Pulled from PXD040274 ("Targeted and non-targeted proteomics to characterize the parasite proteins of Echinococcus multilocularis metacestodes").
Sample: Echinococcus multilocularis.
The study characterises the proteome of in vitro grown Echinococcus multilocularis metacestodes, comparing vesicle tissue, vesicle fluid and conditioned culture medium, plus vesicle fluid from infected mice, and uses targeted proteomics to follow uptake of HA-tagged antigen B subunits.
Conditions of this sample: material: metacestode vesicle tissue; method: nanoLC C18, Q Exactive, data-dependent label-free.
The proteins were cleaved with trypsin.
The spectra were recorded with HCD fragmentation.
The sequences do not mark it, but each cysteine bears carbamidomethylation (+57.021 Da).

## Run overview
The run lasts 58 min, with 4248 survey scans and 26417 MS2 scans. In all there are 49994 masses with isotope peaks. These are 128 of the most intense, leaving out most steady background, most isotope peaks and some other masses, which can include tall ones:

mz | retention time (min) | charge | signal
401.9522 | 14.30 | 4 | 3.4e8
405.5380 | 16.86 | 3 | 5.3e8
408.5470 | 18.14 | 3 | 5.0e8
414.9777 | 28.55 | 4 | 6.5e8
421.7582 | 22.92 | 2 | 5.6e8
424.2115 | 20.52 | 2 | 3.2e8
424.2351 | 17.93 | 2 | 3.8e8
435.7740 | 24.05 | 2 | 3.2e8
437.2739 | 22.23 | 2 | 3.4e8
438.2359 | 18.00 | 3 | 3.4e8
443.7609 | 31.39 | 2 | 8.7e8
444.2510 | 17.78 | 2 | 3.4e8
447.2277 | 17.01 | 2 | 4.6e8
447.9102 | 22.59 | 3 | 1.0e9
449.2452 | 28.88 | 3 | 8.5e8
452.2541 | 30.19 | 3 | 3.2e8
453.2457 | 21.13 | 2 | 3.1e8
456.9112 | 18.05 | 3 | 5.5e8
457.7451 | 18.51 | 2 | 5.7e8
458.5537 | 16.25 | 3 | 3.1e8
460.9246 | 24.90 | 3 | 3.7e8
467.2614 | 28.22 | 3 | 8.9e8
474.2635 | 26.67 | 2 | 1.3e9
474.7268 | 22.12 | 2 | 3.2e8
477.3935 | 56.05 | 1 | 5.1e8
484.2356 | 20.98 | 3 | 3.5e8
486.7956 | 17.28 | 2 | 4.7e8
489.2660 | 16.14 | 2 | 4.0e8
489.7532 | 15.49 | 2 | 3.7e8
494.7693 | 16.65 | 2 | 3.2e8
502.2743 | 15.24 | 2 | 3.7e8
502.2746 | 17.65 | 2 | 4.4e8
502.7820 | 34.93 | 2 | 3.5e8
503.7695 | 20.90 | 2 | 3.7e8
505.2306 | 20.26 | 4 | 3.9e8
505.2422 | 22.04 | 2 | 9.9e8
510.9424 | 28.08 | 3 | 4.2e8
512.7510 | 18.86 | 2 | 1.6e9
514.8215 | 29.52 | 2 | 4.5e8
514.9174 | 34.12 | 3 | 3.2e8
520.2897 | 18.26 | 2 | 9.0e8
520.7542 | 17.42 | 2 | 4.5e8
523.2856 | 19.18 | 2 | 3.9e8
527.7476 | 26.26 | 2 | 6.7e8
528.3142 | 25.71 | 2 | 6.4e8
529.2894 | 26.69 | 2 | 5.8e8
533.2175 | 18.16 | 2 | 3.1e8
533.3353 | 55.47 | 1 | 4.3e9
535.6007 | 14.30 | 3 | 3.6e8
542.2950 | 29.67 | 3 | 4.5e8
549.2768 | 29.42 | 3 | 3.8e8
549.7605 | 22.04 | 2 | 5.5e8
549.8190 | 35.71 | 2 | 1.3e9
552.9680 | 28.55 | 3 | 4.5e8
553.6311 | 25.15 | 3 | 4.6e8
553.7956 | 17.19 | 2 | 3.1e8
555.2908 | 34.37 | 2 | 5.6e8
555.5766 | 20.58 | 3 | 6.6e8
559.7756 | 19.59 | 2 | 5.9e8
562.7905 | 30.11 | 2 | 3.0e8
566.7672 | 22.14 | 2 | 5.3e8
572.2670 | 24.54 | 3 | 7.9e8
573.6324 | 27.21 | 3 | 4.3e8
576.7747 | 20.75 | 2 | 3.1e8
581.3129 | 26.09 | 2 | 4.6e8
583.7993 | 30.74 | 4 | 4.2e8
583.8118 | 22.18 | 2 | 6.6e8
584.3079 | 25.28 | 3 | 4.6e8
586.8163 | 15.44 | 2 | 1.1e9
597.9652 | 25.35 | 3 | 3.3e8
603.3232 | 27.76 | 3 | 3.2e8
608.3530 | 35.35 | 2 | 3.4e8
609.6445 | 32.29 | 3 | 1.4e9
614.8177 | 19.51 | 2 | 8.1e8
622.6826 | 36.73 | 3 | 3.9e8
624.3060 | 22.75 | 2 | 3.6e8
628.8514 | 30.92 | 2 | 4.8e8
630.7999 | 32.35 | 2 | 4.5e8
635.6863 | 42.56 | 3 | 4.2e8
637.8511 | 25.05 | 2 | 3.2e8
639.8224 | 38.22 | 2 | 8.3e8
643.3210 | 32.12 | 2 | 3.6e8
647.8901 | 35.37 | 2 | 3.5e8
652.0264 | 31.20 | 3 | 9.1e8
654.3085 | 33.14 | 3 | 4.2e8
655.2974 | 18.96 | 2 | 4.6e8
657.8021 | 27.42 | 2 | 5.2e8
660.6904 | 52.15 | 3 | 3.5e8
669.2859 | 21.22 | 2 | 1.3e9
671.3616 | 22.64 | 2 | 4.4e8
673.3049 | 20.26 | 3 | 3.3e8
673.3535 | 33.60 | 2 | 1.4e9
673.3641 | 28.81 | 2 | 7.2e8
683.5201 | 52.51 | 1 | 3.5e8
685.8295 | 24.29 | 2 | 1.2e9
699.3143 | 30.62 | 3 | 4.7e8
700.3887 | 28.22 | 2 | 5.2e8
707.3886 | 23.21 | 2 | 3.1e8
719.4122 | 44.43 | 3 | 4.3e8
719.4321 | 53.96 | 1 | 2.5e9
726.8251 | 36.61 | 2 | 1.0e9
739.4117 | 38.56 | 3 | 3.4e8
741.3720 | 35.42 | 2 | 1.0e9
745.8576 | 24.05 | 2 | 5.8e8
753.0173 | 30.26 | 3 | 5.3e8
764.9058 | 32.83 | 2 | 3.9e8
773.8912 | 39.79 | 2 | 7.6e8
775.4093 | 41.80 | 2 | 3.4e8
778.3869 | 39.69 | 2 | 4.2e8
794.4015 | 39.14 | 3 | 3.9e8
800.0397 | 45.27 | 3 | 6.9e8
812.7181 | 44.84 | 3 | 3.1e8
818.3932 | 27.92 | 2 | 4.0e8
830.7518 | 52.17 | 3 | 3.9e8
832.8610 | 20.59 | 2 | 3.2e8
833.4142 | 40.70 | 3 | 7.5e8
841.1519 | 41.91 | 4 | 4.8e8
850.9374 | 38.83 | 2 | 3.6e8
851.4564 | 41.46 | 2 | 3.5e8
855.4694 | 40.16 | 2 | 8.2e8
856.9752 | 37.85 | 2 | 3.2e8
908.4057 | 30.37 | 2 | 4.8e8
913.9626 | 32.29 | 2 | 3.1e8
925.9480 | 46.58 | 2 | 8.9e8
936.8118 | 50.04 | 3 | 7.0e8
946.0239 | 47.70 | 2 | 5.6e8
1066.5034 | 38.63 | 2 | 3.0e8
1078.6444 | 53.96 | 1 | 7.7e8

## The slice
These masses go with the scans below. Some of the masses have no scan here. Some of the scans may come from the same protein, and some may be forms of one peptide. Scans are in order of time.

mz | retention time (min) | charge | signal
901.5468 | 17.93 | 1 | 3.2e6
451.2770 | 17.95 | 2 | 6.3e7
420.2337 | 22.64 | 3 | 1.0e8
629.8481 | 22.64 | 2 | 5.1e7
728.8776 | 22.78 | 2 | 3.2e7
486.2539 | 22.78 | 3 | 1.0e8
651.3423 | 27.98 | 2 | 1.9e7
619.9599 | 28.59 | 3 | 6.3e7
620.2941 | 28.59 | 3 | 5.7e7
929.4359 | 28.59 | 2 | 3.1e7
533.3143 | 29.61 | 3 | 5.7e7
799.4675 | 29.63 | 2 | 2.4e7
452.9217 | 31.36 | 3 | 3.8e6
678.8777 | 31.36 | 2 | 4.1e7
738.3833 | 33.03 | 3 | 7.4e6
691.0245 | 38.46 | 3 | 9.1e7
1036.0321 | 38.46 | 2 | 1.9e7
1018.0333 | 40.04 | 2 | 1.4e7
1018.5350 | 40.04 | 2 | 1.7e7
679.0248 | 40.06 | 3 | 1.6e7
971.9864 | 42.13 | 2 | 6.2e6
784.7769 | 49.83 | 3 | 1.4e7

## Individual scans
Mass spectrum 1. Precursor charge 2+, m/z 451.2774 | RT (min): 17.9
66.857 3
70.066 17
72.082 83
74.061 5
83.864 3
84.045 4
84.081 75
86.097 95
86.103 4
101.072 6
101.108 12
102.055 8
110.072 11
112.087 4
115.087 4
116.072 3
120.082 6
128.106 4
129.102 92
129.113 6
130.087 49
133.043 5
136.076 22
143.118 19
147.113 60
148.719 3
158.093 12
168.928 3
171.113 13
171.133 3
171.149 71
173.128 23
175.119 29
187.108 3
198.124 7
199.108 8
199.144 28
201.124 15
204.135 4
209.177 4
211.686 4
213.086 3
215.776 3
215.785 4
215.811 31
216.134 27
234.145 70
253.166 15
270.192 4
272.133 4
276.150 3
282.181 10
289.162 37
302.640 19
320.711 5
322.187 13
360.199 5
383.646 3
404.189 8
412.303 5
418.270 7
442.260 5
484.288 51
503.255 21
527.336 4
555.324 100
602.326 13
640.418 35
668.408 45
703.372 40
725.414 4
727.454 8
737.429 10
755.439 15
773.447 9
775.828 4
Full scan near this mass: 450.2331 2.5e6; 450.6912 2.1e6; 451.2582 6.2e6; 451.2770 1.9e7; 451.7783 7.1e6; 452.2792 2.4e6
Shortlist:
* IRVDAISK (high)
Protein: T-complex protein 1 subunit beta (EmuJ_000702700, A0A068Y3Z8)
Labelled peaks: 72.08 (imm V), 84.08 (imm K-NH3), 86.10 (imm L/I), 101.11 (imm K), 112.09 (imm R-NH3), 129.10 (y1-H2O), 129.11 (imm R), 130.09 (y1-NH3), 147.11 (y1), 201.12 (y4-NH3²⁺), 216.13 (y2-H2O), 234.15 (y2), 253.17 (b2-NH3), 270.19 (b2), 418.27 (y4), 484.29 (b4), 555.32 (b5), 640.42 (a6), 668.41 (b6), 737.43 (b7-H2O), 755.44 (b7)

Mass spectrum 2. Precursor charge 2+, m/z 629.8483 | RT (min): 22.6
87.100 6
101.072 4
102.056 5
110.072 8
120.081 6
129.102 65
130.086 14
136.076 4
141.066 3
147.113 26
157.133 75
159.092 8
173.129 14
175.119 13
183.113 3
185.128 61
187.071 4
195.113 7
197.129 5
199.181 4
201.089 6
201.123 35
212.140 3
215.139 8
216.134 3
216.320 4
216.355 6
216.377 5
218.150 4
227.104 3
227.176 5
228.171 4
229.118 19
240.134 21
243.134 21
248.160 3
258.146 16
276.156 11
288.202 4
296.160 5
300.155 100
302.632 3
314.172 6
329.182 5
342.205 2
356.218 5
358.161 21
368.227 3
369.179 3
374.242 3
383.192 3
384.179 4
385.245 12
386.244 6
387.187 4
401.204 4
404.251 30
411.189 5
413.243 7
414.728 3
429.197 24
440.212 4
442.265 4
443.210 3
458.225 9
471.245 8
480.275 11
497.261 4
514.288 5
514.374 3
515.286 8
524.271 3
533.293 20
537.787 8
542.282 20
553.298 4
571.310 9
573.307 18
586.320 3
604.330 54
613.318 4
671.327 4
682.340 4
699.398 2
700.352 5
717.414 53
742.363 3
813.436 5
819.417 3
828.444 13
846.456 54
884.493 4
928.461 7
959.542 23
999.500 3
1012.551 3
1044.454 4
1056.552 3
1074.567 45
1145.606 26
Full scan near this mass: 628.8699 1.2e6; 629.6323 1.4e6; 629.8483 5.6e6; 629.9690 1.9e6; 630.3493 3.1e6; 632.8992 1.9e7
Shortlist:
* IADLEIAEKEK (high)
Protein: T-complex protein 1 subunit beta (EmuJ_000702700, A0A068Y3Z8)
Labelled peaks: 102.06 (imm E), 129.10 (y1-H2O), 130.09 (y1-NH3), 147.11 (y1), 157.13 (a2), 185.13 (b2), 187.07 (internal-AD), 201.09 (internal-AE), 201.12 (internal-DL-CO), 215.14 (internal-LE-CO), 229.12 (internal-DL), 243.13 (internal-LE), 258.15 (y2-H2O), 276.16 (y2), 296.16 (internal-EIA-H2O), 300.16 (b3), 314.17 (internal-EIA), 329.18 (internal-AEK), 356.22 (internal-LEI), 358.16 (internal-DLE), 369.18 (internal-EKE-H2O), 385.25 (a4), 386.24 (y3-H2O), 387.19 (internal-EKE), 404.25 (y3), 413.24 (b4), 414.73 (y7-H2O²⁺), 429.20 (internal-ADLE), 442.27 (internal-IAEK), 443.21 (internal-EIAE), 458.23 (internal-AEKE), 471.25 (internal-DLEI), 480.28 (y8²⁺), 514.29 (a5), 515.29 (y4-H2O), 524.27 (b5-H2O), 533.29 (y4), 537.79 (y9²⁺), 542.28 (b5), 573.31 (y10²⁺), 586.32 (y5-H2O), 604.33 (y5), 699.40 (y6-H2O), 717.41 (y6), 828.44 (y7-H2O), 846.46 (y7), 959.54 (y8), 1056.55 (y9-H2O), 1074.57 (y9), 1145.61 (y10)

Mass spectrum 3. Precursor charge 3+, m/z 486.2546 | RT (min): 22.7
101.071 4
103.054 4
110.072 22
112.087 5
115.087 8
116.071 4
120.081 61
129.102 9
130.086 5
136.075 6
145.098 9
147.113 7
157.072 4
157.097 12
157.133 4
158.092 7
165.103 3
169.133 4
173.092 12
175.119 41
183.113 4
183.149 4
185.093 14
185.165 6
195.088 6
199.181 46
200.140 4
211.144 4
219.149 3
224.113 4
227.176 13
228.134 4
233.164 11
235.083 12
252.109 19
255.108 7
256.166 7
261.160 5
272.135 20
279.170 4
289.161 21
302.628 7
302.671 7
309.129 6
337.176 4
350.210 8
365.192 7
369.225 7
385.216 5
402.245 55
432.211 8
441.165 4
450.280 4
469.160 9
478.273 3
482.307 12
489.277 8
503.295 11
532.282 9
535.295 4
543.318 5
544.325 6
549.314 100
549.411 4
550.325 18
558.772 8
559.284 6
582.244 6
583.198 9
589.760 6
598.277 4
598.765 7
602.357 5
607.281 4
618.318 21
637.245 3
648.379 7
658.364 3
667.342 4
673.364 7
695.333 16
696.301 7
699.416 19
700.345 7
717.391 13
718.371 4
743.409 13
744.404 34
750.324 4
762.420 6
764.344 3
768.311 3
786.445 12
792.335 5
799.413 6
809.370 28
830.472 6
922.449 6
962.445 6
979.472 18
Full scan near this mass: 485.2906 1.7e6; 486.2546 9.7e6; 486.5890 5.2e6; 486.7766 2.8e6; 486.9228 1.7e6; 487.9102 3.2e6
Shortlist:
* IINHGCNVFINR (high)
Protein: T-complex protein 1 subunit beta (EmuJ_000702700, A0A068Y3Z8)
Labelled peaks: 110.07 (imm H), 112.09 (imm R-NH3), 120.08 (imm F), 158.09 (y1-NH3), 175.12 (y1), 195.09 (internal-HG), 199.18 (a2), 200.14 (internal-IN-CO), 224.11 (internal-NH-CO), 227.18 (b2), 228.13 (internal-IN), 233.16 (internal-FI-CO), 252.11 (internal-NH), 261.16 (internal-FI), 272.14 (y2-NH3), 289.16 (y2), 309.13 (internal-NHG), 365.19 (internal-INH), 385.22 (y3-NH3), 402.25 (y3), 450.28 (a4), 469.16 (internal-NHGC), 478.27 (b4), 532.28 (y4-NH3), 535.30 (b5), 549.31 (y4), 558.77 (y9²⁺), 607.28 (y10-NH3²⁺), 648.38 (y5), 695.33 (b6), 762.42 (y6), 792.34 (b7-NH3), 809.37 (b7), 922.45 (y7), 962.45 (y8-NH3), 979.47 (y8)
Likely also present: SPSPLNISR, 2+, precursor 485.77. Ions: 185.09 (b2), 489.28 (y4), 602.36 (y5), 699.42 (y6), 786.45 (y7)

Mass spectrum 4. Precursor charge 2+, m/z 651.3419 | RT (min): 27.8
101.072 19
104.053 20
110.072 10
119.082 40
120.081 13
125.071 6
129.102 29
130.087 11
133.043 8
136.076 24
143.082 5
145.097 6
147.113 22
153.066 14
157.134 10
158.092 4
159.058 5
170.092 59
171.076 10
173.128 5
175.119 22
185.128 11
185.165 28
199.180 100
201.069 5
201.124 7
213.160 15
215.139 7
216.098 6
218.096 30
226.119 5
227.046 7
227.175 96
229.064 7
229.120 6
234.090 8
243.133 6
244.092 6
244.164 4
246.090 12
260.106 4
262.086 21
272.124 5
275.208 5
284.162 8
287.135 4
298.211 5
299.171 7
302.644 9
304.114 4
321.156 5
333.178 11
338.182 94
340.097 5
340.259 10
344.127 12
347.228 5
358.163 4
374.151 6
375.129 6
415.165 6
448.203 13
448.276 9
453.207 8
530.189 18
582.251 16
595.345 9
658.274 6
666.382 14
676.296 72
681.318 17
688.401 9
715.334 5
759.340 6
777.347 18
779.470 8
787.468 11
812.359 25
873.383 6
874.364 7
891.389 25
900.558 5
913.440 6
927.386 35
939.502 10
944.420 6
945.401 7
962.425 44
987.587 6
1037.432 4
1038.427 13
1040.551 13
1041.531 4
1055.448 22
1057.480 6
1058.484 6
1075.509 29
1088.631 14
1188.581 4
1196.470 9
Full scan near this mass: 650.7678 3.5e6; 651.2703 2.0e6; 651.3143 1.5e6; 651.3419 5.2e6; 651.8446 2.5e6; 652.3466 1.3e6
Shortlist:
* ILIANTPMDADK (high)
Protein: T-complex protein 1 subunit beta (EmuJ_000702700, A0A068Y3Z8)
Labelled peaks: 104.05 (imm M), 129.10 (y1-H2O), 130.09 (y1-NH3), 147.11 (y1), 199.18 (a2), 227.18 (b2), 287.14 (internal-ANT), 298.21 (internal-LIA), 299.17 (internal-IAN), 333.18 (y3), 340.26 (b3), 344.13 (internal-PMD), 415.17 (internal-PMDA), 448.20 (y4), 530.19 (internal-PMDAD), 676.30 (y6), 759.34 (y7-H2O), 777.35 (y7), 873.38 (y8-H2O), 874.36 (y8-NH3), 891.39 (y8), 944.42 (y9-H2O), 945.40 (y9-NH3), 962.43 (y9), 1040.55 (b10), 1058.48 (y10-NH3), 1075.51 (y10), 1188.58 (y11)

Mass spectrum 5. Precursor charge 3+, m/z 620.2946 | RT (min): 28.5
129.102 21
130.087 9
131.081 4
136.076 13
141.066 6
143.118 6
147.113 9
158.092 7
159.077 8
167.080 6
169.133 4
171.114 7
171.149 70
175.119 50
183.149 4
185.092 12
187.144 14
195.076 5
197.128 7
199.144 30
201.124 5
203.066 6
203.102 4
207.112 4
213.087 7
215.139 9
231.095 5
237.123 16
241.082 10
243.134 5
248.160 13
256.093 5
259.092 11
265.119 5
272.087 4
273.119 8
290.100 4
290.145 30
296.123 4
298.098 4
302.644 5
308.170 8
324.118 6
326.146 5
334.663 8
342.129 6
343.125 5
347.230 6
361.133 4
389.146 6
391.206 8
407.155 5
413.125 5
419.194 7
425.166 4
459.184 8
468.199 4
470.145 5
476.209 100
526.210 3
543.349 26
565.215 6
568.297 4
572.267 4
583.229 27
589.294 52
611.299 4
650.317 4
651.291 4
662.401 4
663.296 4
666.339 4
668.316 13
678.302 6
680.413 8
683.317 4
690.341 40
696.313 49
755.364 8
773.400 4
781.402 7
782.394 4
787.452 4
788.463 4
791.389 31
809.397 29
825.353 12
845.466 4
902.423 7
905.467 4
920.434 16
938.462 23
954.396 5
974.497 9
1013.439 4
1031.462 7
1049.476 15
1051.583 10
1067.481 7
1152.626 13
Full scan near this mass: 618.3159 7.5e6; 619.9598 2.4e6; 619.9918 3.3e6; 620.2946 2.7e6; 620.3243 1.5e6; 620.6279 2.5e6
Shortlist:
* LGHCDLIEETTIGEDR selected as M+1 (high)
Protein: T-complex protein 1 subunit beta (EmuJ_000702700, A0A068Y3Z8)
Labelled peaks: 143.12 (a2), 158.09 (y1-NH3), 171.11 (b2), 175.12 (y1), 185.09 (internal-TT-H2O), 187.14 (internal-TI-CO), 197.13 (internal-TI-H2O), 203.10 (internal-TT), 215.14 (internal-TI), 241.08 (internal-EE-H2O), 243.13 (internal-IE), 259.09 (internal-EE), 273.12 (y2-NH3), 290.15 (y2), 298.10 (internal-HC), 308.17 (b3), 389.15 (internal-CDL), 413.13 (internal-HCD), 459.18 (y4-NH3), 468.20 (b4), 470.15 (internal-GHCD), 476.21 (y4), 526.21 (internal-HCDL), 565.22 (b5-H2O), 572.27 (y5-NH3), 583.23 (b5), 589.29 (y5), 668.32 (a6), 678.30 (b6-H2O), 690.34 (y6), 696.31 (b6), 781.40 (a7), 791.39 (y7), 809.40 (b7), 902.42 (y8-H2O), 920.43 (y8), 1031.46 (y9-H2O), 1049.48 (y9), 1067.48 (b9)

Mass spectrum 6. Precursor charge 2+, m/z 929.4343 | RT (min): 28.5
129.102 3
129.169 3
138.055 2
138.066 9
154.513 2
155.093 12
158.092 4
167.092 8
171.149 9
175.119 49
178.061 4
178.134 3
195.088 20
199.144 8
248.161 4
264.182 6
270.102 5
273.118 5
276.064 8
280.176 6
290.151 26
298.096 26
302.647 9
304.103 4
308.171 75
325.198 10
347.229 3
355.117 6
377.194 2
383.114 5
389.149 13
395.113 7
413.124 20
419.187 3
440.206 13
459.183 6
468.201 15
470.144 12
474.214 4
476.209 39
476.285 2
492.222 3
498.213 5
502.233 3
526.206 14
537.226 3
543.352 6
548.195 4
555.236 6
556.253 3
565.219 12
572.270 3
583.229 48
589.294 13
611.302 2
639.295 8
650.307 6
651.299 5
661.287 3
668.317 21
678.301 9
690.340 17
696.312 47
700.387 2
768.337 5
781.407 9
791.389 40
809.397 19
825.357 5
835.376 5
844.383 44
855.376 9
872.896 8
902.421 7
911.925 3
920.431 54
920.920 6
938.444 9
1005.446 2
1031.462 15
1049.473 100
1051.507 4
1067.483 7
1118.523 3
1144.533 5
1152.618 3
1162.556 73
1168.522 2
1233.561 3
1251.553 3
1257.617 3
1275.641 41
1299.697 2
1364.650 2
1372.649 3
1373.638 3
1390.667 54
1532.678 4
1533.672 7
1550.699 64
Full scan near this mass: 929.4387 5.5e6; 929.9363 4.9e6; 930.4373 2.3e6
Shortlist:
* LGHCDLIEETTIGEDR (high)
Protein: T-complex protein 1 subunit beta (EmuJ_000702700, A0A068Y3Z8)
Labelled peaks: 158.09 (y1-NH3), 167.09 (internal-GH-CO), 175.12 (y1), 195.09 (internal-GH), 270.10 (internal-HC-CO), 273.12 (y2-NH3), 276.06 (internal-CD), 280.18 (a3), 298.10 (internal-HC), 308.17 (b3), 355.12 (internal-GHC), 389.15 (internal-CDL), 413.12 (internal-HCD), 419.19 (y3), 440.21 (a4), 459.18 (y4-NH3), 468.20 (b4), 470.14 (internal-GHCD), 476.21 (y4), 502.23 (internal-CDLI), 526.21 (internal-HCDL), 555.24 (a5), 565.22 (b5-H2O), 572.27 (y5-NH3), 583.23 (b5), 589.29 (y5), 668.32 (a6), 678.30 (b6-H2O), 690.34 (y6), 696.31 (b6), 791.39 (y7), 809.40 (b7), 835.38 (y14-H2O²⁺), 844.38 (y14²⁺), 872.90 (y15²⁺), 902.42 (y8-H2O), 920.43 (y8), 920.92 (parent-NH3²⁺), 938.44 (b8), 1031.46 (y9-H2O), 1049.47 (y9), 1067.48 (b9), 1162.56 (y10), 1168.52 (b10), 1275.64 (y11), 1364.65 (b12-H2O), 1372.65 (y12-H2O), 1373.64 (y12-NH3), 1390.67 (y12), 1532.68 (y13-H2O), 1533.67 (y13-NH3), 1550.70 (y13)

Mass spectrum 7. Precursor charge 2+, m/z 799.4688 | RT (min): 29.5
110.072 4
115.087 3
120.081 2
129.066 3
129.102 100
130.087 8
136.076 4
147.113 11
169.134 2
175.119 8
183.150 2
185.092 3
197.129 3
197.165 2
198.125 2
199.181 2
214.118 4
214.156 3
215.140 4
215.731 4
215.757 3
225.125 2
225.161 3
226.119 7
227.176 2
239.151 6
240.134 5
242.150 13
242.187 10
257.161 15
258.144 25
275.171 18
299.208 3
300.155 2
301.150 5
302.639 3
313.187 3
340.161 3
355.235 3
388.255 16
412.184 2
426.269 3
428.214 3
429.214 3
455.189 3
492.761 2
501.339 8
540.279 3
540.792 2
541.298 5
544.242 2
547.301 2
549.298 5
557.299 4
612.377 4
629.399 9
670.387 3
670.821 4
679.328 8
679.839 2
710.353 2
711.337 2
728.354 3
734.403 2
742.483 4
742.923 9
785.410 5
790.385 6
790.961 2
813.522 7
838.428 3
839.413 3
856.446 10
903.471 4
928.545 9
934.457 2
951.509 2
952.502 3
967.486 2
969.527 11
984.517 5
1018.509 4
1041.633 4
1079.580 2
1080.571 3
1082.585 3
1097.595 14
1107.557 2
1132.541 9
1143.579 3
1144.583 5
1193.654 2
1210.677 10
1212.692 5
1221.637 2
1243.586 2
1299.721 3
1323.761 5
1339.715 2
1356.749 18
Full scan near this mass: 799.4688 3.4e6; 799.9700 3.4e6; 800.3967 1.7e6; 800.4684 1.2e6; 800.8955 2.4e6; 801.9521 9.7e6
Shortlist:
* LKGSGNLDAIQIIQK (high)
Protein: T-complex protein 1 subunit beta (EmuJ_000702700, A0A068Y3Z8)
Labelled peaks: 129.10 (y1-H2O), 130.09 (y1-NH3), 147.11 (y1), 199.18 (internal-II-CO), 214.16 (internal-IQ-CO), 225.16 (b2-NH3), 227.18 (internal-II), 242.15 (internal-IQ), 242.19 (b2), 257.16 (y2-H2O), 258.14 (y2-NH3), 275.17 (y2), 299.21 (b3), 300.16 (internal-LDA), 313.19 (internal-AIQ), 355.24 (internal-IQI), 388.26 (y3), 426.27 (internal-AIQI), 428.21 (internal-DAIQ), 501.34 (y4), 540.28 (b6-NH3), 540.79 (b11-NH3²⁺), 549.30 (b11²⁺), 557.30 (b6), 612.38 (y5-NH3), 629.40 (y5), 670.39 (b7), 734.40 (y14-NH3²⁺), 742.48 (y6), 742.92 (y14²⁺), 785.41 (b8), 790.96 (parent-NH3²⁺), 813.52 (y7), 856.45 (b9), 928.55 (y8), 952.50 (b10-NH3), 969.53 (b10), 1041.63 (y9), 1079.58 (b11-H2O), 1080.57 (b11-NH3), 1097.60 (b11), 1193.65 (b12-NH3), 1210.68 (b12), 1212.69 (y11), 1299.72 (y12), 1323.76 (b13), 1339.72 (y13-NH3), 1356.75 (y13)

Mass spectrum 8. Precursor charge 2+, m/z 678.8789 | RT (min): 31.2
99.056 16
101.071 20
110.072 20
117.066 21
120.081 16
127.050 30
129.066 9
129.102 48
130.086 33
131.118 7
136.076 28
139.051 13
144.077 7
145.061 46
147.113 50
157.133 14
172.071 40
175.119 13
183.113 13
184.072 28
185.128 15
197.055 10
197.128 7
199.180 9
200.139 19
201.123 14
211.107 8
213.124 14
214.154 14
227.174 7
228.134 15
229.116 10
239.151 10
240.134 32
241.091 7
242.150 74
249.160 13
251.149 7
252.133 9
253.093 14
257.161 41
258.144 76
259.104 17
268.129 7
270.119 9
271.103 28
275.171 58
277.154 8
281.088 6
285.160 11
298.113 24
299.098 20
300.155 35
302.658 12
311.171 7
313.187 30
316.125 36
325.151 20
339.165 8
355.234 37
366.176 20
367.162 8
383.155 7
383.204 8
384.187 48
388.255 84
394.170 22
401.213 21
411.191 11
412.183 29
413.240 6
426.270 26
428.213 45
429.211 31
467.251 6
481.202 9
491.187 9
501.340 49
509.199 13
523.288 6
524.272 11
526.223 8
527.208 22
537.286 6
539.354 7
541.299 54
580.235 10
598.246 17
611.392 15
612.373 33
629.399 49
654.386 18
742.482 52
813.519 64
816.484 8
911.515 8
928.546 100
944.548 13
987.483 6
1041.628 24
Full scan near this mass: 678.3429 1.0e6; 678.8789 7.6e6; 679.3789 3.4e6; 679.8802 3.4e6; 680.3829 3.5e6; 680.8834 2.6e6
Relative to scan 7, the neutral mass is about 241.18 Da lighter. Recurring here: that scan's y2, y3, y4, y5, y6, y7, y8 and y9. Moved by the same mass: scan 7's b6 to 316.13 (b4 here), b7 to 429.21 (b5 here).
Shortlist:
* GSGNLDAIQIIQK (high)
Protein: T-complex protein 1 subunit beta (EmuJ_000702700, A0A068Y3Z8)
Labelled peaks: 101.07 (imm Q), 117.07 (a2), 127.05 (b2-H2O), 129.10 (y1-H2O), 130.09 (y1-NH3), 144.08 (internal-GN-CO), 145.06 (b2), 147.11 (y1), 157.13 (internal-AI-CO), 172.07 (internal-GN), 184.07 (b3-H2O), 185.13 (internal-AI), 199.18 (internal-II-CO), 200.14 (internal-NL-CO), 201.12 (internal-LD-CO), 214.15 (internal-IQ-CO), 227.17 (internal-II), 228.13 (internal-NL), 229.12 (internal-LD), 241.09 (internal-SGN-H2O), 242.15 (internal-IQ), 257.16 (y2-H2O), 258.14 (y2-NH3), 259.10 (internal-SGN), 275.17 (y2), 298.11 (b4-H2O), 299.10 (b4-NH3), 300.16 (internal-LDA), 313.19 (internal-AIQ), 316.13 (b4), 355.23 (internal-IQI), 388.26 (y3), 401.21 (a5), 412.18 (b5-NH3), 413.24 (internal-LDAI), 426.27 (internal-AIQI), 428.21 (internal-DAIQ), 429.21 (b5), 501.34 (y4), 526.22 (b6-H2O), 527.21 (b6-NH3), 598.25 (b7-NH3), 612.37 (y5-NH3), 629.40 (y5), 742.48 (y6), 813.52 (y7), 911.52 (y8-NH3), 928.55 (y8), 1041.63 (y9)

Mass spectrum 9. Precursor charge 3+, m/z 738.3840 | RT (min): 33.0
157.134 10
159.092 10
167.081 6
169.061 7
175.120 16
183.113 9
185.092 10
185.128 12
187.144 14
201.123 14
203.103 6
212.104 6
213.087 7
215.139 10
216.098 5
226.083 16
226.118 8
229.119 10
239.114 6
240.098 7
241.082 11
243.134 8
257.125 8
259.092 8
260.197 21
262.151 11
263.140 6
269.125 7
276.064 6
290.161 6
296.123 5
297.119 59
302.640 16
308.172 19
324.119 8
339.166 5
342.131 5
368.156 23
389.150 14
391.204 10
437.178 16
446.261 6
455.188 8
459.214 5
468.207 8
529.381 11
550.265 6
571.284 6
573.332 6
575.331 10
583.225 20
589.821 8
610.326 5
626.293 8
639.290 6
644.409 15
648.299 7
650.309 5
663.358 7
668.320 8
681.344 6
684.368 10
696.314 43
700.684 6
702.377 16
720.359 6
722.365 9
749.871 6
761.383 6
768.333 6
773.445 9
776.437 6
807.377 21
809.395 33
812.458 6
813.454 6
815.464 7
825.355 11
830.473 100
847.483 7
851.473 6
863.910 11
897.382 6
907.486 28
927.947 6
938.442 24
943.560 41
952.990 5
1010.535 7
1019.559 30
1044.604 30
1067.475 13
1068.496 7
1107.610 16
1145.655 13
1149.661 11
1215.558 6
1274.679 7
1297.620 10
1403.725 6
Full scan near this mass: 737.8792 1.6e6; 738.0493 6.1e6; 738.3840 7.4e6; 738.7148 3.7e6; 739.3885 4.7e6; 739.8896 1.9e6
Shortlist:
* LGHCDLIEETTIGEDRLIK selected as M+1 (high)
Protein: T-complex protein 1 subunit beta (EmuJ_000702700, A0A068Y3Z8)
Labelled peaks: 185.09 (internal-TT-H2O), 187.14 (y3²⁺), 201.12 (internal-DL-CO), 203.10 (internal-TT), 215.14 (internal-TI), 229.12 (internal-DL), 241.08 (internal-EE-H2O), 243.13 (internal-IE), 259.09 (internal-EE), 260.20 (y2), 276.06 (internal-CD), 290.16 (b3-H2O), 308.17 (b3), 389.15 (internal-CDL), 468.21 (b4), 529.38 (y4), 573.33 (y10²⁺), 583.23 (b5), 626.29 (b11-H2O²⁺), 644.41 (y5), 668.32 (a6), 681.34 (y17³⁺), 696.31 (b6), 702.38 (y12²⁺), 720.36 (b13²⁺), 773.45 (y6), 809.40 (b7), 812.46 (y7-H2O), 813.45 (y7-NH3), 815.46 (y14²⁺), 830.47 (y7), 938.44 (b8), 943.56 (y8), 952.99 (y16²⁺), 1044.60 (y9), 1067.48 (b9), 1145.66 (y10), 1274.68 (y11), 1403.73 (y12)

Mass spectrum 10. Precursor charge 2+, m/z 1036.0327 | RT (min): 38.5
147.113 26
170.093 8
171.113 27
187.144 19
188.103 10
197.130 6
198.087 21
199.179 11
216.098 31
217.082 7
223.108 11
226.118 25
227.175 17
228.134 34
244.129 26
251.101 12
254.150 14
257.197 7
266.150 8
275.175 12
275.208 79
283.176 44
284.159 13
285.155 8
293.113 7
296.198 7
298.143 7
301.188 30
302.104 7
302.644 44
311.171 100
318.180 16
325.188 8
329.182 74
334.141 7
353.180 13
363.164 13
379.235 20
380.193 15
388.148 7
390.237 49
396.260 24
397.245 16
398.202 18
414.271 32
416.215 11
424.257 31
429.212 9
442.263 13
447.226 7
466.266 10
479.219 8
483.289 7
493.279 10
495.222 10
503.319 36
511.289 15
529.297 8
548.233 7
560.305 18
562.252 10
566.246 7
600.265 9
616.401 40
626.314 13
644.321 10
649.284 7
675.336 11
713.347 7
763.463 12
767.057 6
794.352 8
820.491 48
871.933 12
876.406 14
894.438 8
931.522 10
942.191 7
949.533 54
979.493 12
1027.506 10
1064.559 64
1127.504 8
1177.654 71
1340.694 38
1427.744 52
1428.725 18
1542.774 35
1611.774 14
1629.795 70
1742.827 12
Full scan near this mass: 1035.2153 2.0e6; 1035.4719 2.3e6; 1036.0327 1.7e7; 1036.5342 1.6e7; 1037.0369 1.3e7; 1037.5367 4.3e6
Shortlist:
* LGGTLSDSYLDEGFLLDKK (high)
Protein: T-complex protein 1 subunit beta (EmuJ_000702700, A0A068Y3Z8)
Labelled peaks: 147.11 (y1), 171.11 (b2), 198.09 (internal-GGT-H2O), 199.18 (internal-LL-CO), 216.10 (internal-GGT), 223.11 (internal-SY-CO), 227.18 (internal-LL), 228.13 (b3), 244.13 (internal-DK), 251.10 (internal-SY), 257.20 (y2-H2O), 275.21 (y2), 301.19 (a4), 311.17 (b4-H2O), 318.18 (internal-GFL), 329.18 (b4), 334.14 (internal-EGF), 390.24 (y3), 414.27 (a5), 424.26 (b5-H2O), 442.26 (b5), 447.23 (internal-EGFL), 503.32 (y4), 511.29 (b6-H2O), 529.30 (b6), 616.40 (y5), 626.31 (b7-H2O), 644.32 (b7), 713.35 (b8-H2O), 763.46 (y6), 820.49 (y7), 871.93 (y15²⁺), 876.41 (b9-H2O), 931.52 (y8-H2O), 949.53 (y8), 979.49 (y18²⁺), 1027.51 (parent-NH3²⁺), 1064.56 (y9), 1177.65 (y10), 1340.69 (y11), 1427.74 (y12), 1542.77 (y13), 1611.77 (y14-H2O), 1629.80 (y14)

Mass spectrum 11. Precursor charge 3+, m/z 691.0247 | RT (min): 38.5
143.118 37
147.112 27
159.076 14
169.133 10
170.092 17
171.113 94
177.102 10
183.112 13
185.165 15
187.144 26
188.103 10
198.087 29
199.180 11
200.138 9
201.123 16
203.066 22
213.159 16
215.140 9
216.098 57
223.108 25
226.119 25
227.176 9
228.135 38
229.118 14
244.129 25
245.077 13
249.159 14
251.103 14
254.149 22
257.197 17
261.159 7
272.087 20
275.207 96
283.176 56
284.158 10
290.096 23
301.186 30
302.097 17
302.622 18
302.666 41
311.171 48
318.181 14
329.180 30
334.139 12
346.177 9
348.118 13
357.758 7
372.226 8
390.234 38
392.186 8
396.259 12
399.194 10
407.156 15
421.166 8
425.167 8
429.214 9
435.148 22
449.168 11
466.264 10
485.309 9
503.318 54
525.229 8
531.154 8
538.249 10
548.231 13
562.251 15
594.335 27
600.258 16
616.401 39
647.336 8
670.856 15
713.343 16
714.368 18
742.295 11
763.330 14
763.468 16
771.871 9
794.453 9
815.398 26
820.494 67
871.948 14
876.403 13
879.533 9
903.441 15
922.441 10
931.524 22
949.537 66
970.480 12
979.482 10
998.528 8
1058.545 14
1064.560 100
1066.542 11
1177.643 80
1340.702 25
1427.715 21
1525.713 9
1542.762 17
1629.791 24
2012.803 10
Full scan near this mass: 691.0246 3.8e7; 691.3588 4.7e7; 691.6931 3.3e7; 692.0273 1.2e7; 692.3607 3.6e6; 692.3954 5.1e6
Same neutral mass as scan 10, at another charge and at about the same time. Recurring here: scan 10's y9, y10, y11, y12, y13, y14, y15²⁺ and y18²⁺.
Shortlist:
* LGGTLSDSYLDEGFLLDKK (high)
Protein: T-complex protein 1 subunit beta (EmuJ_000702700, A0A068Y3Z8)
Labelled peaks: 143.12 (a2), 147.11 (y1), 159.08 (internal-GT), 171.11 (b2), 183.11 (internal-LS-H2O), 187.14 (internal-TL-CO), 198.09 (internal-GGT-H2O), 199.18 (internal-LL-CO), 200.14 (a3), 201.12 (internal-LS), 203.07 (internal-SD), 215.14 (internal-TL), 216.10 (internal-GGT), 223.11 (internal-SY-CO), 227.18 (internal-LL), 228.14 (b3), 229.12 (internal-LD), 244.13 (internal-DK), 245.08 (internal-DE), 251.10 (internal-SY), 257.20 (y2-H2O), 261.16 (internal-FL), 272.09 (internal-SDS-H2O), 275.21 (y2), 290.10 (internal-SDS), 301.19 (a4), 302.10 (internal-DEG), 311.17 (b4-H2O), 318.18 (internal-GFL), 329.18 (b4), 334.14 (internal-EGF), 372.23 (y3-H2O), 390.23 (y3), 449.17 (internal-DEGF), 466.26 (y8-H2O²⁺), 485.31 (y4-H2O), 503.32 (y4), 616.40 (y5), 670.86 (y11²⁺), 713.34 (b8-H2O), 714.37 (y12²⁺), 763.47 (y6), 815.40 (y14²⁺), 820.49 (y7), 871.95 (y15²⁺), 876.40 (b9-H2O), 931.52 (y8-H2O), 949.54 (y8), 970.48 (y18-H2O²⁺), 979.48 (y18²⁺), 1064.56 (y9), 1177.64 (y10), 1340.70 (y11), 1427.72 (y12), 1525.71 (y13-NH3), 1542.76 (y13), 1629.79 (y14)

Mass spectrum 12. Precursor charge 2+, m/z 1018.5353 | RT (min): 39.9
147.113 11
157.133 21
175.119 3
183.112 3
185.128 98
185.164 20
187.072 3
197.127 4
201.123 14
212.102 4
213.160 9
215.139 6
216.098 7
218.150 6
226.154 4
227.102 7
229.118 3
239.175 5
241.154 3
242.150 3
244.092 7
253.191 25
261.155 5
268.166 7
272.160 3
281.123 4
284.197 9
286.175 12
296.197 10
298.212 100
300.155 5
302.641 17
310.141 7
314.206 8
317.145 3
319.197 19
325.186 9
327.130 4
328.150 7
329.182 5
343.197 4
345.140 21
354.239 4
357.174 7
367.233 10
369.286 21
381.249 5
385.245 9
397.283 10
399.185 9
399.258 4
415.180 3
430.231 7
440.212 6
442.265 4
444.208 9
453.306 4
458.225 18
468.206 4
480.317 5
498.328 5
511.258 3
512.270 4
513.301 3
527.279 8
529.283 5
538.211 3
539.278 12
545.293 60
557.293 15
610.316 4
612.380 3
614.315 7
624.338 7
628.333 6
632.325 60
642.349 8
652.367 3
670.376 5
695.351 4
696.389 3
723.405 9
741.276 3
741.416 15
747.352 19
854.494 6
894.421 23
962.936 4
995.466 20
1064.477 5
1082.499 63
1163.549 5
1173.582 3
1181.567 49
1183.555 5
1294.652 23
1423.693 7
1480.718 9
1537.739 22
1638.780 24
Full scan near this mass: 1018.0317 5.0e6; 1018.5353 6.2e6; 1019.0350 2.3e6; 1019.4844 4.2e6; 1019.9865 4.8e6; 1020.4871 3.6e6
Shortlist:
* LALVTGGEIVSTFDSPETAK selected as M+1 (high)
Protein: T-complex protein 1 subunit beta (EmuJ_000702700, A0A068Y3Z8)
Labelled peaks: 147.11 (y1), 157.13 (a2), 185.13 (b2), 185.16 (internal-LV-CO), 187.07 (internal-GE), 201.12 (y2-NH3), 213.16 (internal-LV), 216.10 (internal-TGG), 218.15 (y2), 227.10 (internal-PE), 244.09 (internal-GGE), 284.20 (internal-ALV), 296.20 (internal-LVT-H2O), 298.21 (b3), 300.16 (internal-GEI), 310.14 (internal-PET-H2O), 314.21 (internal-LVT), 319.20 (y3), 328.15 (internal-PET), 345.14 (internal-TGGE), 357.17 (internal-GGEI), 369.29 (a4), 385.25 (internal-ALVT), 397.28 (b4), 399.19 (internal-PETA), 415.18 (internal-SPET), 430.23 (y4-H2O), 480.32 (b5-H2O), 498.33 (b5), 527.28 (y5-H2O), 545.29 (y5), 614.32 (y6-H2O), 632.33 (y6), 723.41 (b8-H2O), 741.42 (b8), 747.35 (y7), 854.49 (b9), 894.42 (y8), 995.47 (y9), 1082.50 (y10), 1163.55 (y11-H2O), 1181.57 (y11), 1294.65 (y12), 1423.69 (y13), 1480.72 (y14), 1537.74 (y15), 1638.78 (y16)

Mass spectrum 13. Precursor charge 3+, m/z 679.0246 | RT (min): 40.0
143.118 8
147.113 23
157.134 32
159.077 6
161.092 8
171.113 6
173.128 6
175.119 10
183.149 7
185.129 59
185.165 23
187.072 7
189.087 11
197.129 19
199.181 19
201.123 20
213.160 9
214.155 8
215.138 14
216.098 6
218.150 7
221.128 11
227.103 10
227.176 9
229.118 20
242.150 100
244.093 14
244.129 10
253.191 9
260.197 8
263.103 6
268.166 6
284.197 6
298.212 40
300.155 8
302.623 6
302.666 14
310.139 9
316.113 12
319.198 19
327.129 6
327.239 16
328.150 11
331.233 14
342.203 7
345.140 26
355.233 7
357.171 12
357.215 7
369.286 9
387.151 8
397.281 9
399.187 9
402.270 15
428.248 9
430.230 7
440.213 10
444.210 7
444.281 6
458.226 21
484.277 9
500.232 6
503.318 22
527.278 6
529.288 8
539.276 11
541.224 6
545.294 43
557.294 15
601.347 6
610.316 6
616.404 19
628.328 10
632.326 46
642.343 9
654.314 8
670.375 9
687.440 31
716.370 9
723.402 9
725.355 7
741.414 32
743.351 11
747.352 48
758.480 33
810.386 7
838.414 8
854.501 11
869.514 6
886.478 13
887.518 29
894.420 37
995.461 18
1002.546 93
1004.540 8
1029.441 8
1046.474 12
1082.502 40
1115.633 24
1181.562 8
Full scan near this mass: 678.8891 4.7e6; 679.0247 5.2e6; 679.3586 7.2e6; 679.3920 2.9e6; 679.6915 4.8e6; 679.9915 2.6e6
Shortlist:
* LALVTGGEIVSTFDSPETAK (high)
Protein: T-complex protein 1 subunit beta (EmuJ_000702700, A0A068Y3Z8)
Labelled peaks: 147.11 (y1), 157.13 (a2), 185.13 (b2), 201.12 (y2-NH3), 216.10 (internal-TGG), 218.15 (y2), 244.09 (internal-GGE), 284.20 (internal-ALV), 298.21 (b3), 300.16 (internal-GEI), 310.14 (internal-PET-H2O), 319.20 (y3), 328.15 (internal-PET), 342.20 (internal-EIV), 345.14 (internal-TGGE), 369.29 (a4), 397.28 (b4), 399.19 (internal-PETA), 430.23 (y4-H2O), 527.28 (y5-H2O), 545.29 (y5), 632.33 (y6), 723.40 (b8-H2O), 741.41 (b8), 747.35 (y7), 854.50 (b9), 894.42 (y8), 995.46 (y9), 1082.50 (y10), 1181.56 (y11)

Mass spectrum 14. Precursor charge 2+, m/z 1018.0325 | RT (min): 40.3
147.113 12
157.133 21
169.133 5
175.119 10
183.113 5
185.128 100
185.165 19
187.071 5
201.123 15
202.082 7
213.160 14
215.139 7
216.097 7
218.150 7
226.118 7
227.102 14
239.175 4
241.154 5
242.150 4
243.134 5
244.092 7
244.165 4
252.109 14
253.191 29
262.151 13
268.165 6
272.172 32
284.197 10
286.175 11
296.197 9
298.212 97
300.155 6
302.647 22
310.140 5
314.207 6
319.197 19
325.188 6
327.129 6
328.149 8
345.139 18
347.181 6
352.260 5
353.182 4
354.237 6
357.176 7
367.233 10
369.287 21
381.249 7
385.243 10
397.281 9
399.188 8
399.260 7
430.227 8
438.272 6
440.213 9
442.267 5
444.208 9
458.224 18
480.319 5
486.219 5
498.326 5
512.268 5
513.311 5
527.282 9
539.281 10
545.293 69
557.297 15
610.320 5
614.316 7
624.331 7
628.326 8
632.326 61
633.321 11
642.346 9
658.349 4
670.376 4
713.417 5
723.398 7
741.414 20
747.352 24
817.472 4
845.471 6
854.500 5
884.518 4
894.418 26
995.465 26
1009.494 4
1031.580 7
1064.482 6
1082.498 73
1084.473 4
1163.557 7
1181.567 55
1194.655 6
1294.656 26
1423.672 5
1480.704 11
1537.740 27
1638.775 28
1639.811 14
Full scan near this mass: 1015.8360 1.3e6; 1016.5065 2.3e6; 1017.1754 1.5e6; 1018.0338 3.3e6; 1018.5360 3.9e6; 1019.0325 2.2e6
Same neutral mass as scan 13, in a different charge state and at about the same time. Recurring here: scan 13's y3, y5, y6, y7, y8, y9, y10 and y11.
Shortlist:
* LALVTGGEIVSTFDSPETAK (high)
Protein: T-complex protein 1 subunit beta (EmuJ_000702700, A0A068Y3Z8)
Labelled peaks: 147.11 (y1), 157.13 (a2), 185.13 (b2), 185.17 (internal-LV-CO), 187.07 (internal-GE), 201.12 (y2-NH3), 213.16 (internal-LV), 215.14 (internal-EI-CO), 216.10 (internal-TGG), 218.15 (y2), 227.10 (internal-PE), 243.13 (internal-EI), 244.09 (internal-GGE), 284.20 (internal-ALV), 296.20 (internal-LVT-H2O), 298.21 (b3), 300.16 (internal-GEI), 310.14 (internal-PET-H2O), 314.21 (internal-LVT), 319.20 (y3), 328.15 (internal-PET), 345.14 (internal-TGGE), 357.18 (internal-GGEI), 369.29 (a4), 385.24 (internal-ALVT), 397.28 (b4), 399.19 (internal-PETA), 430.23 (y4-H2O), 480.32 (b5-H2O), 498.33 (b5), 527.28 (y5-H2O), 545.29 (y5), 614.32 (y6-H2O), 632.33 (y6), 713.42 (a8), 723.40 (b8-H2O), 741.41 (b8), 747.35 (y7), 854.50 (b9), 894.42 (y8), 995.47 (y9), 1064.48 (y10-H2O), 1082.50 (y10), 1163.56 (y11-H2O), 1181.57 (y11), 1294.66 (y12), 1480.70 (y14), 1537.74 (y15), 1638.78 (y16)

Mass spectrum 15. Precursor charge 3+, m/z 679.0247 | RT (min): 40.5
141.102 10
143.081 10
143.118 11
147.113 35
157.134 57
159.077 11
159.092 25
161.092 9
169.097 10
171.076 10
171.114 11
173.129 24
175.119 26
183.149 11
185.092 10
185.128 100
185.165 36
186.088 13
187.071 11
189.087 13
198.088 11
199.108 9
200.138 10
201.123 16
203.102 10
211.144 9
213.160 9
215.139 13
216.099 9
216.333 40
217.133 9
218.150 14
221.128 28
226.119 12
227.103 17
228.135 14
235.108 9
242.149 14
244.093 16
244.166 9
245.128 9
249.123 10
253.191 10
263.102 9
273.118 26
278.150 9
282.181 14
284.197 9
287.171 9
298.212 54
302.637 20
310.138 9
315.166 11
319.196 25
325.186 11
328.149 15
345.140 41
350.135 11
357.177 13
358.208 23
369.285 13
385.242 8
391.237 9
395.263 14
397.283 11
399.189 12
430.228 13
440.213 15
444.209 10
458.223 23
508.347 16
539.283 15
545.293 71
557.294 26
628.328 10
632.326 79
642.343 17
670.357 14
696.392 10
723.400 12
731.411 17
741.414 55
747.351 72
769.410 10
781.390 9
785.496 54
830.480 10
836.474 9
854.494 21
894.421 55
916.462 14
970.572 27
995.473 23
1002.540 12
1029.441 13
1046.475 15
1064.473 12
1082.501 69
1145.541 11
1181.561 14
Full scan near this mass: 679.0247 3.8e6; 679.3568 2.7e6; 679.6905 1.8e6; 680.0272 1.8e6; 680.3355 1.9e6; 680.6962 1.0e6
The same precursor as scan 13. Shared peaks include that scan's y3, y5, y6, y7, y8, y9, y10 and y11.
Shortlist:
* LALVTGGEIVSTFDSPETAK (high)
Protein: T-complex protein 1 subunit beta (EmuJ_000702700, A0A068Y3Z8)
Labelled peaks: 147.11 (y1), 157.13 (a2), 159.08 (internal-TG), 161.09 (internal-ST-CO), 171.08 (internal-ST-H2O), 185.09 (internal-SP), 185.13 (b2), 185.17 (internal-LV-CO), 187.07 (internal-GE), 189.09 (internal-ST), 198.09 (internal-TGG-H2O), 199.11 (internal-PE-CO), 200.14 (y2-H2O), 201.12 (y2-NH3), 213.16 (internal-LV), 216.10 (internal-TGG), 218.15 (y2), 221.13 (internal-TF-CO), 227.10 (internal-PE), 235.11 (internal-FD-CO), 244.09 (internal-GGE), 249.12 (internal-TF), 263.10 (internal-FD), 284.20 (internal-ALV), 298.21 (b3), 310.14 (internal-PET-H2O), 315.17 (internal-VTGG), 319.20 (y3), 328.15 (internal-PET), 345.14 (internal-TGGE), 350.14 (internal-FDS), 357.18 (internal-GGEI), 369.29 (a4), 385.24 (internal-ALVT), 397.28 (b4), 399.19 (internal-PETA), 430.23 (y4-H2O), 545.29 (y5), 632.33 (y6), 723.40 (b8-H2O), 741.41 (b8), 747.35 (y7), 854.49 (b9), 894.42 (y8), 995.47 (y9), 1082.50 (y10), 1181.56 (y11)

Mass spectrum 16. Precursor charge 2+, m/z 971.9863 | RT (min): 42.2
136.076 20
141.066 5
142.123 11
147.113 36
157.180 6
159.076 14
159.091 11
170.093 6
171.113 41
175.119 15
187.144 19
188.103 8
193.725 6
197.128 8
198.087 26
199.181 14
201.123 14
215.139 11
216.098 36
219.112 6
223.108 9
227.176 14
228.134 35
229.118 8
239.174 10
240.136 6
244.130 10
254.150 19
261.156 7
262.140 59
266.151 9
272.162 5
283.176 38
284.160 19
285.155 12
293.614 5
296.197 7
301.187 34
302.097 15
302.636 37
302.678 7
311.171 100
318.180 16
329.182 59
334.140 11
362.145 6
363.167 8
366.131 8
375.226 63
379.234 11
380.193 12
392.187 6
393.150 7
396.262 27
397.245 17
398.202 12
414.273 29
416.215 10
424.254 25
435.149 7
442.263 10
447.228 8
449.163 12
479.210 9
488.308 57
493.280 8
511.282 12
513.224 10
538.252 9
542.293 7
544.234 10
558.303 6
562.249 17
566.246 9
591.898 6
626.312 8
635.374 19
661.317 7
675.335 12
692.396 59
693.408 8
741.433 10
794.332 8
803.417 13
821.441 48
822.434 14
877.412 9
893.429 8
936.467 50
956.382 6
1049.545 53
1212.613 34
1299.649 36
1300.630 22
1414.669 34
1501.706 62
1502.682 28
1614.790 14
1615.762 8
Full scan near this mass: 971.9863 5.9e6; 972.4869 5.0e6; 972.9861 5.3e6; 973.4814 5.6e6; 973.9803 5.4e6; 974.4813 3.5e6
Compared with scan 10, this peptide measures about 128.09 Da lighter. Shared peaks include scan 10's b2, b3, b4, b5 and y1. Moved by the same mass: that scan's y3 to 262.14 (y2 here), y4 to 375.23 (y3 here), y5 to 488.31 (y4 here), y6 to 635.37 (y5 here), y7 to 692.40 (y6 here).
Shortlist:
* LGGTLSDSYLDEGFLLDK (high)
Protein: T-complex protein 1 subunit beta (EmuJ_000702700, A0A068Y3Z8)
Labelled peaks: 136.08 (imm Y), 141.07 (internal-GT-H2O), 147.11 (y1), 159.08 (internal-GT), 171.11 (b2), 187.14 (internal-TL-CO), 197.13 (internal-TL-H2O), 198.09 (internal-GGT-H2O), 199.18 (internal-LL-CO), 201.12 (internal-LS), 215.14 (internal-TL), 216.10 (internal-GGT), 227.18 (internal-LL), 228.13 (b3), 229.12 (internal-LD), 244.13 (y2-H2O), 254.15 (internal-GTL-H2O), 262.14 (y2), 272.16 (internal-GTL), 301.19 (a4), 302.10 (internal-DEG), 311.17 (b4-H2O), 318.18 (internal-GFL), 329.18 (b4), 334.14 (internal-EGF), 366.13 (internal-DSY), 375.23 (y3), 414.27 (a5), 424.25 (b5-H2O), 442.26 (b5), 449.16 (internal-DEGF), 479.21 (internal-DSYL), 488.31 (y4), 511.28 (b6-H2O), 626.31 (b7-H2O), 635.37 (y5), 692.40 (y6), 821.44 (y7), 936.47 (y8), 1049.55 (y9), 1212.61 (y10), 1299.65 (y11), 1414.67 (y12), 1501.71 (y13), 1614.79 (y14)

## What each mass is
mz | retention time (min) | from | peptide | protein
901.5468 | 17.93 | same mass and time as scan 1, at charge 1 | IRVDAISK | T-complex protein 1 subunit beta (A0A068Y3Z8)
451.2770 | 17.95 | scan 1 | IRVDAISK | T-complex protein 1 subunit beta (A0A068Y3Z8)
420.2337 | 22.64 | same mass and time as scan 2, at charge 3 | IADLEIAEKEK | T-complex protein 1 subunit beta (A0A068Y3Z8)
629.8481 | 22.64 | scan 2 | IADLEIAEKEK | T-complex protein 1 subunit beta (A0A068Y3Z8)
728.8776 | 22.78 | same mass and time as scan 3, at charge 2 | IINHGCNVFINR | T-complex protein 1 subunit beta (A0A068Y3Z8)
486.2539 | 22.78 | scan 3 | IINHGCNVFINR | T-complex protein 1 subunit beta (A0A068Y3Z8)
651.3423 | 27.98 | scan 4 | ILIANTPMDADK | T-complex protein 1 subunit beta (A0A068Y3Z8)
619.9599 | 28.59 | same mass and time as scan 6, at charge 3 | LGHCDLIEETTIGEDR | T-complex protein 1 subunit beta (A0A068Y3Z8)
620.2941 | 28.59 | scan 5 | LGHCDLIEETTIGEDR selected as M+1 | T-complex protein 1 subunit beta (A0A068Y3Z8)
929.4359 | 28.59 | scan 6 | LGHCDLIEETTIGEDR | T-complex protein 1 subunit beta (A0A068Y3Z8)
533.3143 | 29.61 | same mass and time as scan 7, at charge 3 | LKGSGNLDAIQIIQK | T-complex protein 1 subunit beta (A0A068Y3Z8)
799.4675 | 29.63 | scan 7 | LKGSGNLDAIQIIQK | T-complex protein 1 subunit beta (A0A068Y3Z8)
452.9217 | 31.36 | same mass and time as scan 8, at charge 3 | GSGNLDAIQIIQK | T-complex protein 1 subunit beta (A0A068Y3Z8)
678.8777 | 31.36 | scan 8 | GSGNLDAIQIIQK | T-complex protein 1 subunit beta (A0A068Y3Z8)
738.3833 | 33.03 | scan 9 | LGHCDLIEETTIGEDRLIK selected as M+1 | T-complex protein 1 subunit beta (A0A068Y3Z8)
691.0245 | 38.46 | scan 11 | LGGTLSDSYLDEGFLLDKK | T-complex protein 1 subunit beta (A0A068Y3Z8)
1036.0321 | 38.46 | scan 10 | LGGTLSDSYLDEGFLLDKK | T-complex protein 1 subunit beta (A0A068Y3Z8)
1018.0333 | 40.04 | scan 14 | LALVTGGEIVSTFDSPETAK | T-complex protein 1 subunit beta (A0A068Y3Z8)
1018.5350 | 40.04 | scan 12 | LALVTGGEIVSTFDSPETAK selected as M+1 | T-complex protein 1 subunit beta (A0A068Y3Z8)
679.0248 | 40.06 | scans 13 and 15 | LALVTGGEIVSTFDSPETAK | T-complex protein 1 subunit beta (A0A068Y3Z8)
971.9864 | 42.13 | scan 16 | LGGTLSDSYLDEGFLLDK | T-complex protein 1 subunit beta (A0A068Y3Z8)
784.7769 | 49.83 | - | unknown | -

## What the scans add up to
- Scans 1, 2, 3, 4, 5, 6, 7, 8, 9, 10, 11, 12, 13, 14, 15 and 16: 11 peptides of T-complex protein 1 subunit beta (EmuJ_000702700, A0A068Y3Z8). These scans cover residues 271-304, 318-329, 337-355, 363-374 and 404-442 of its 614 residues.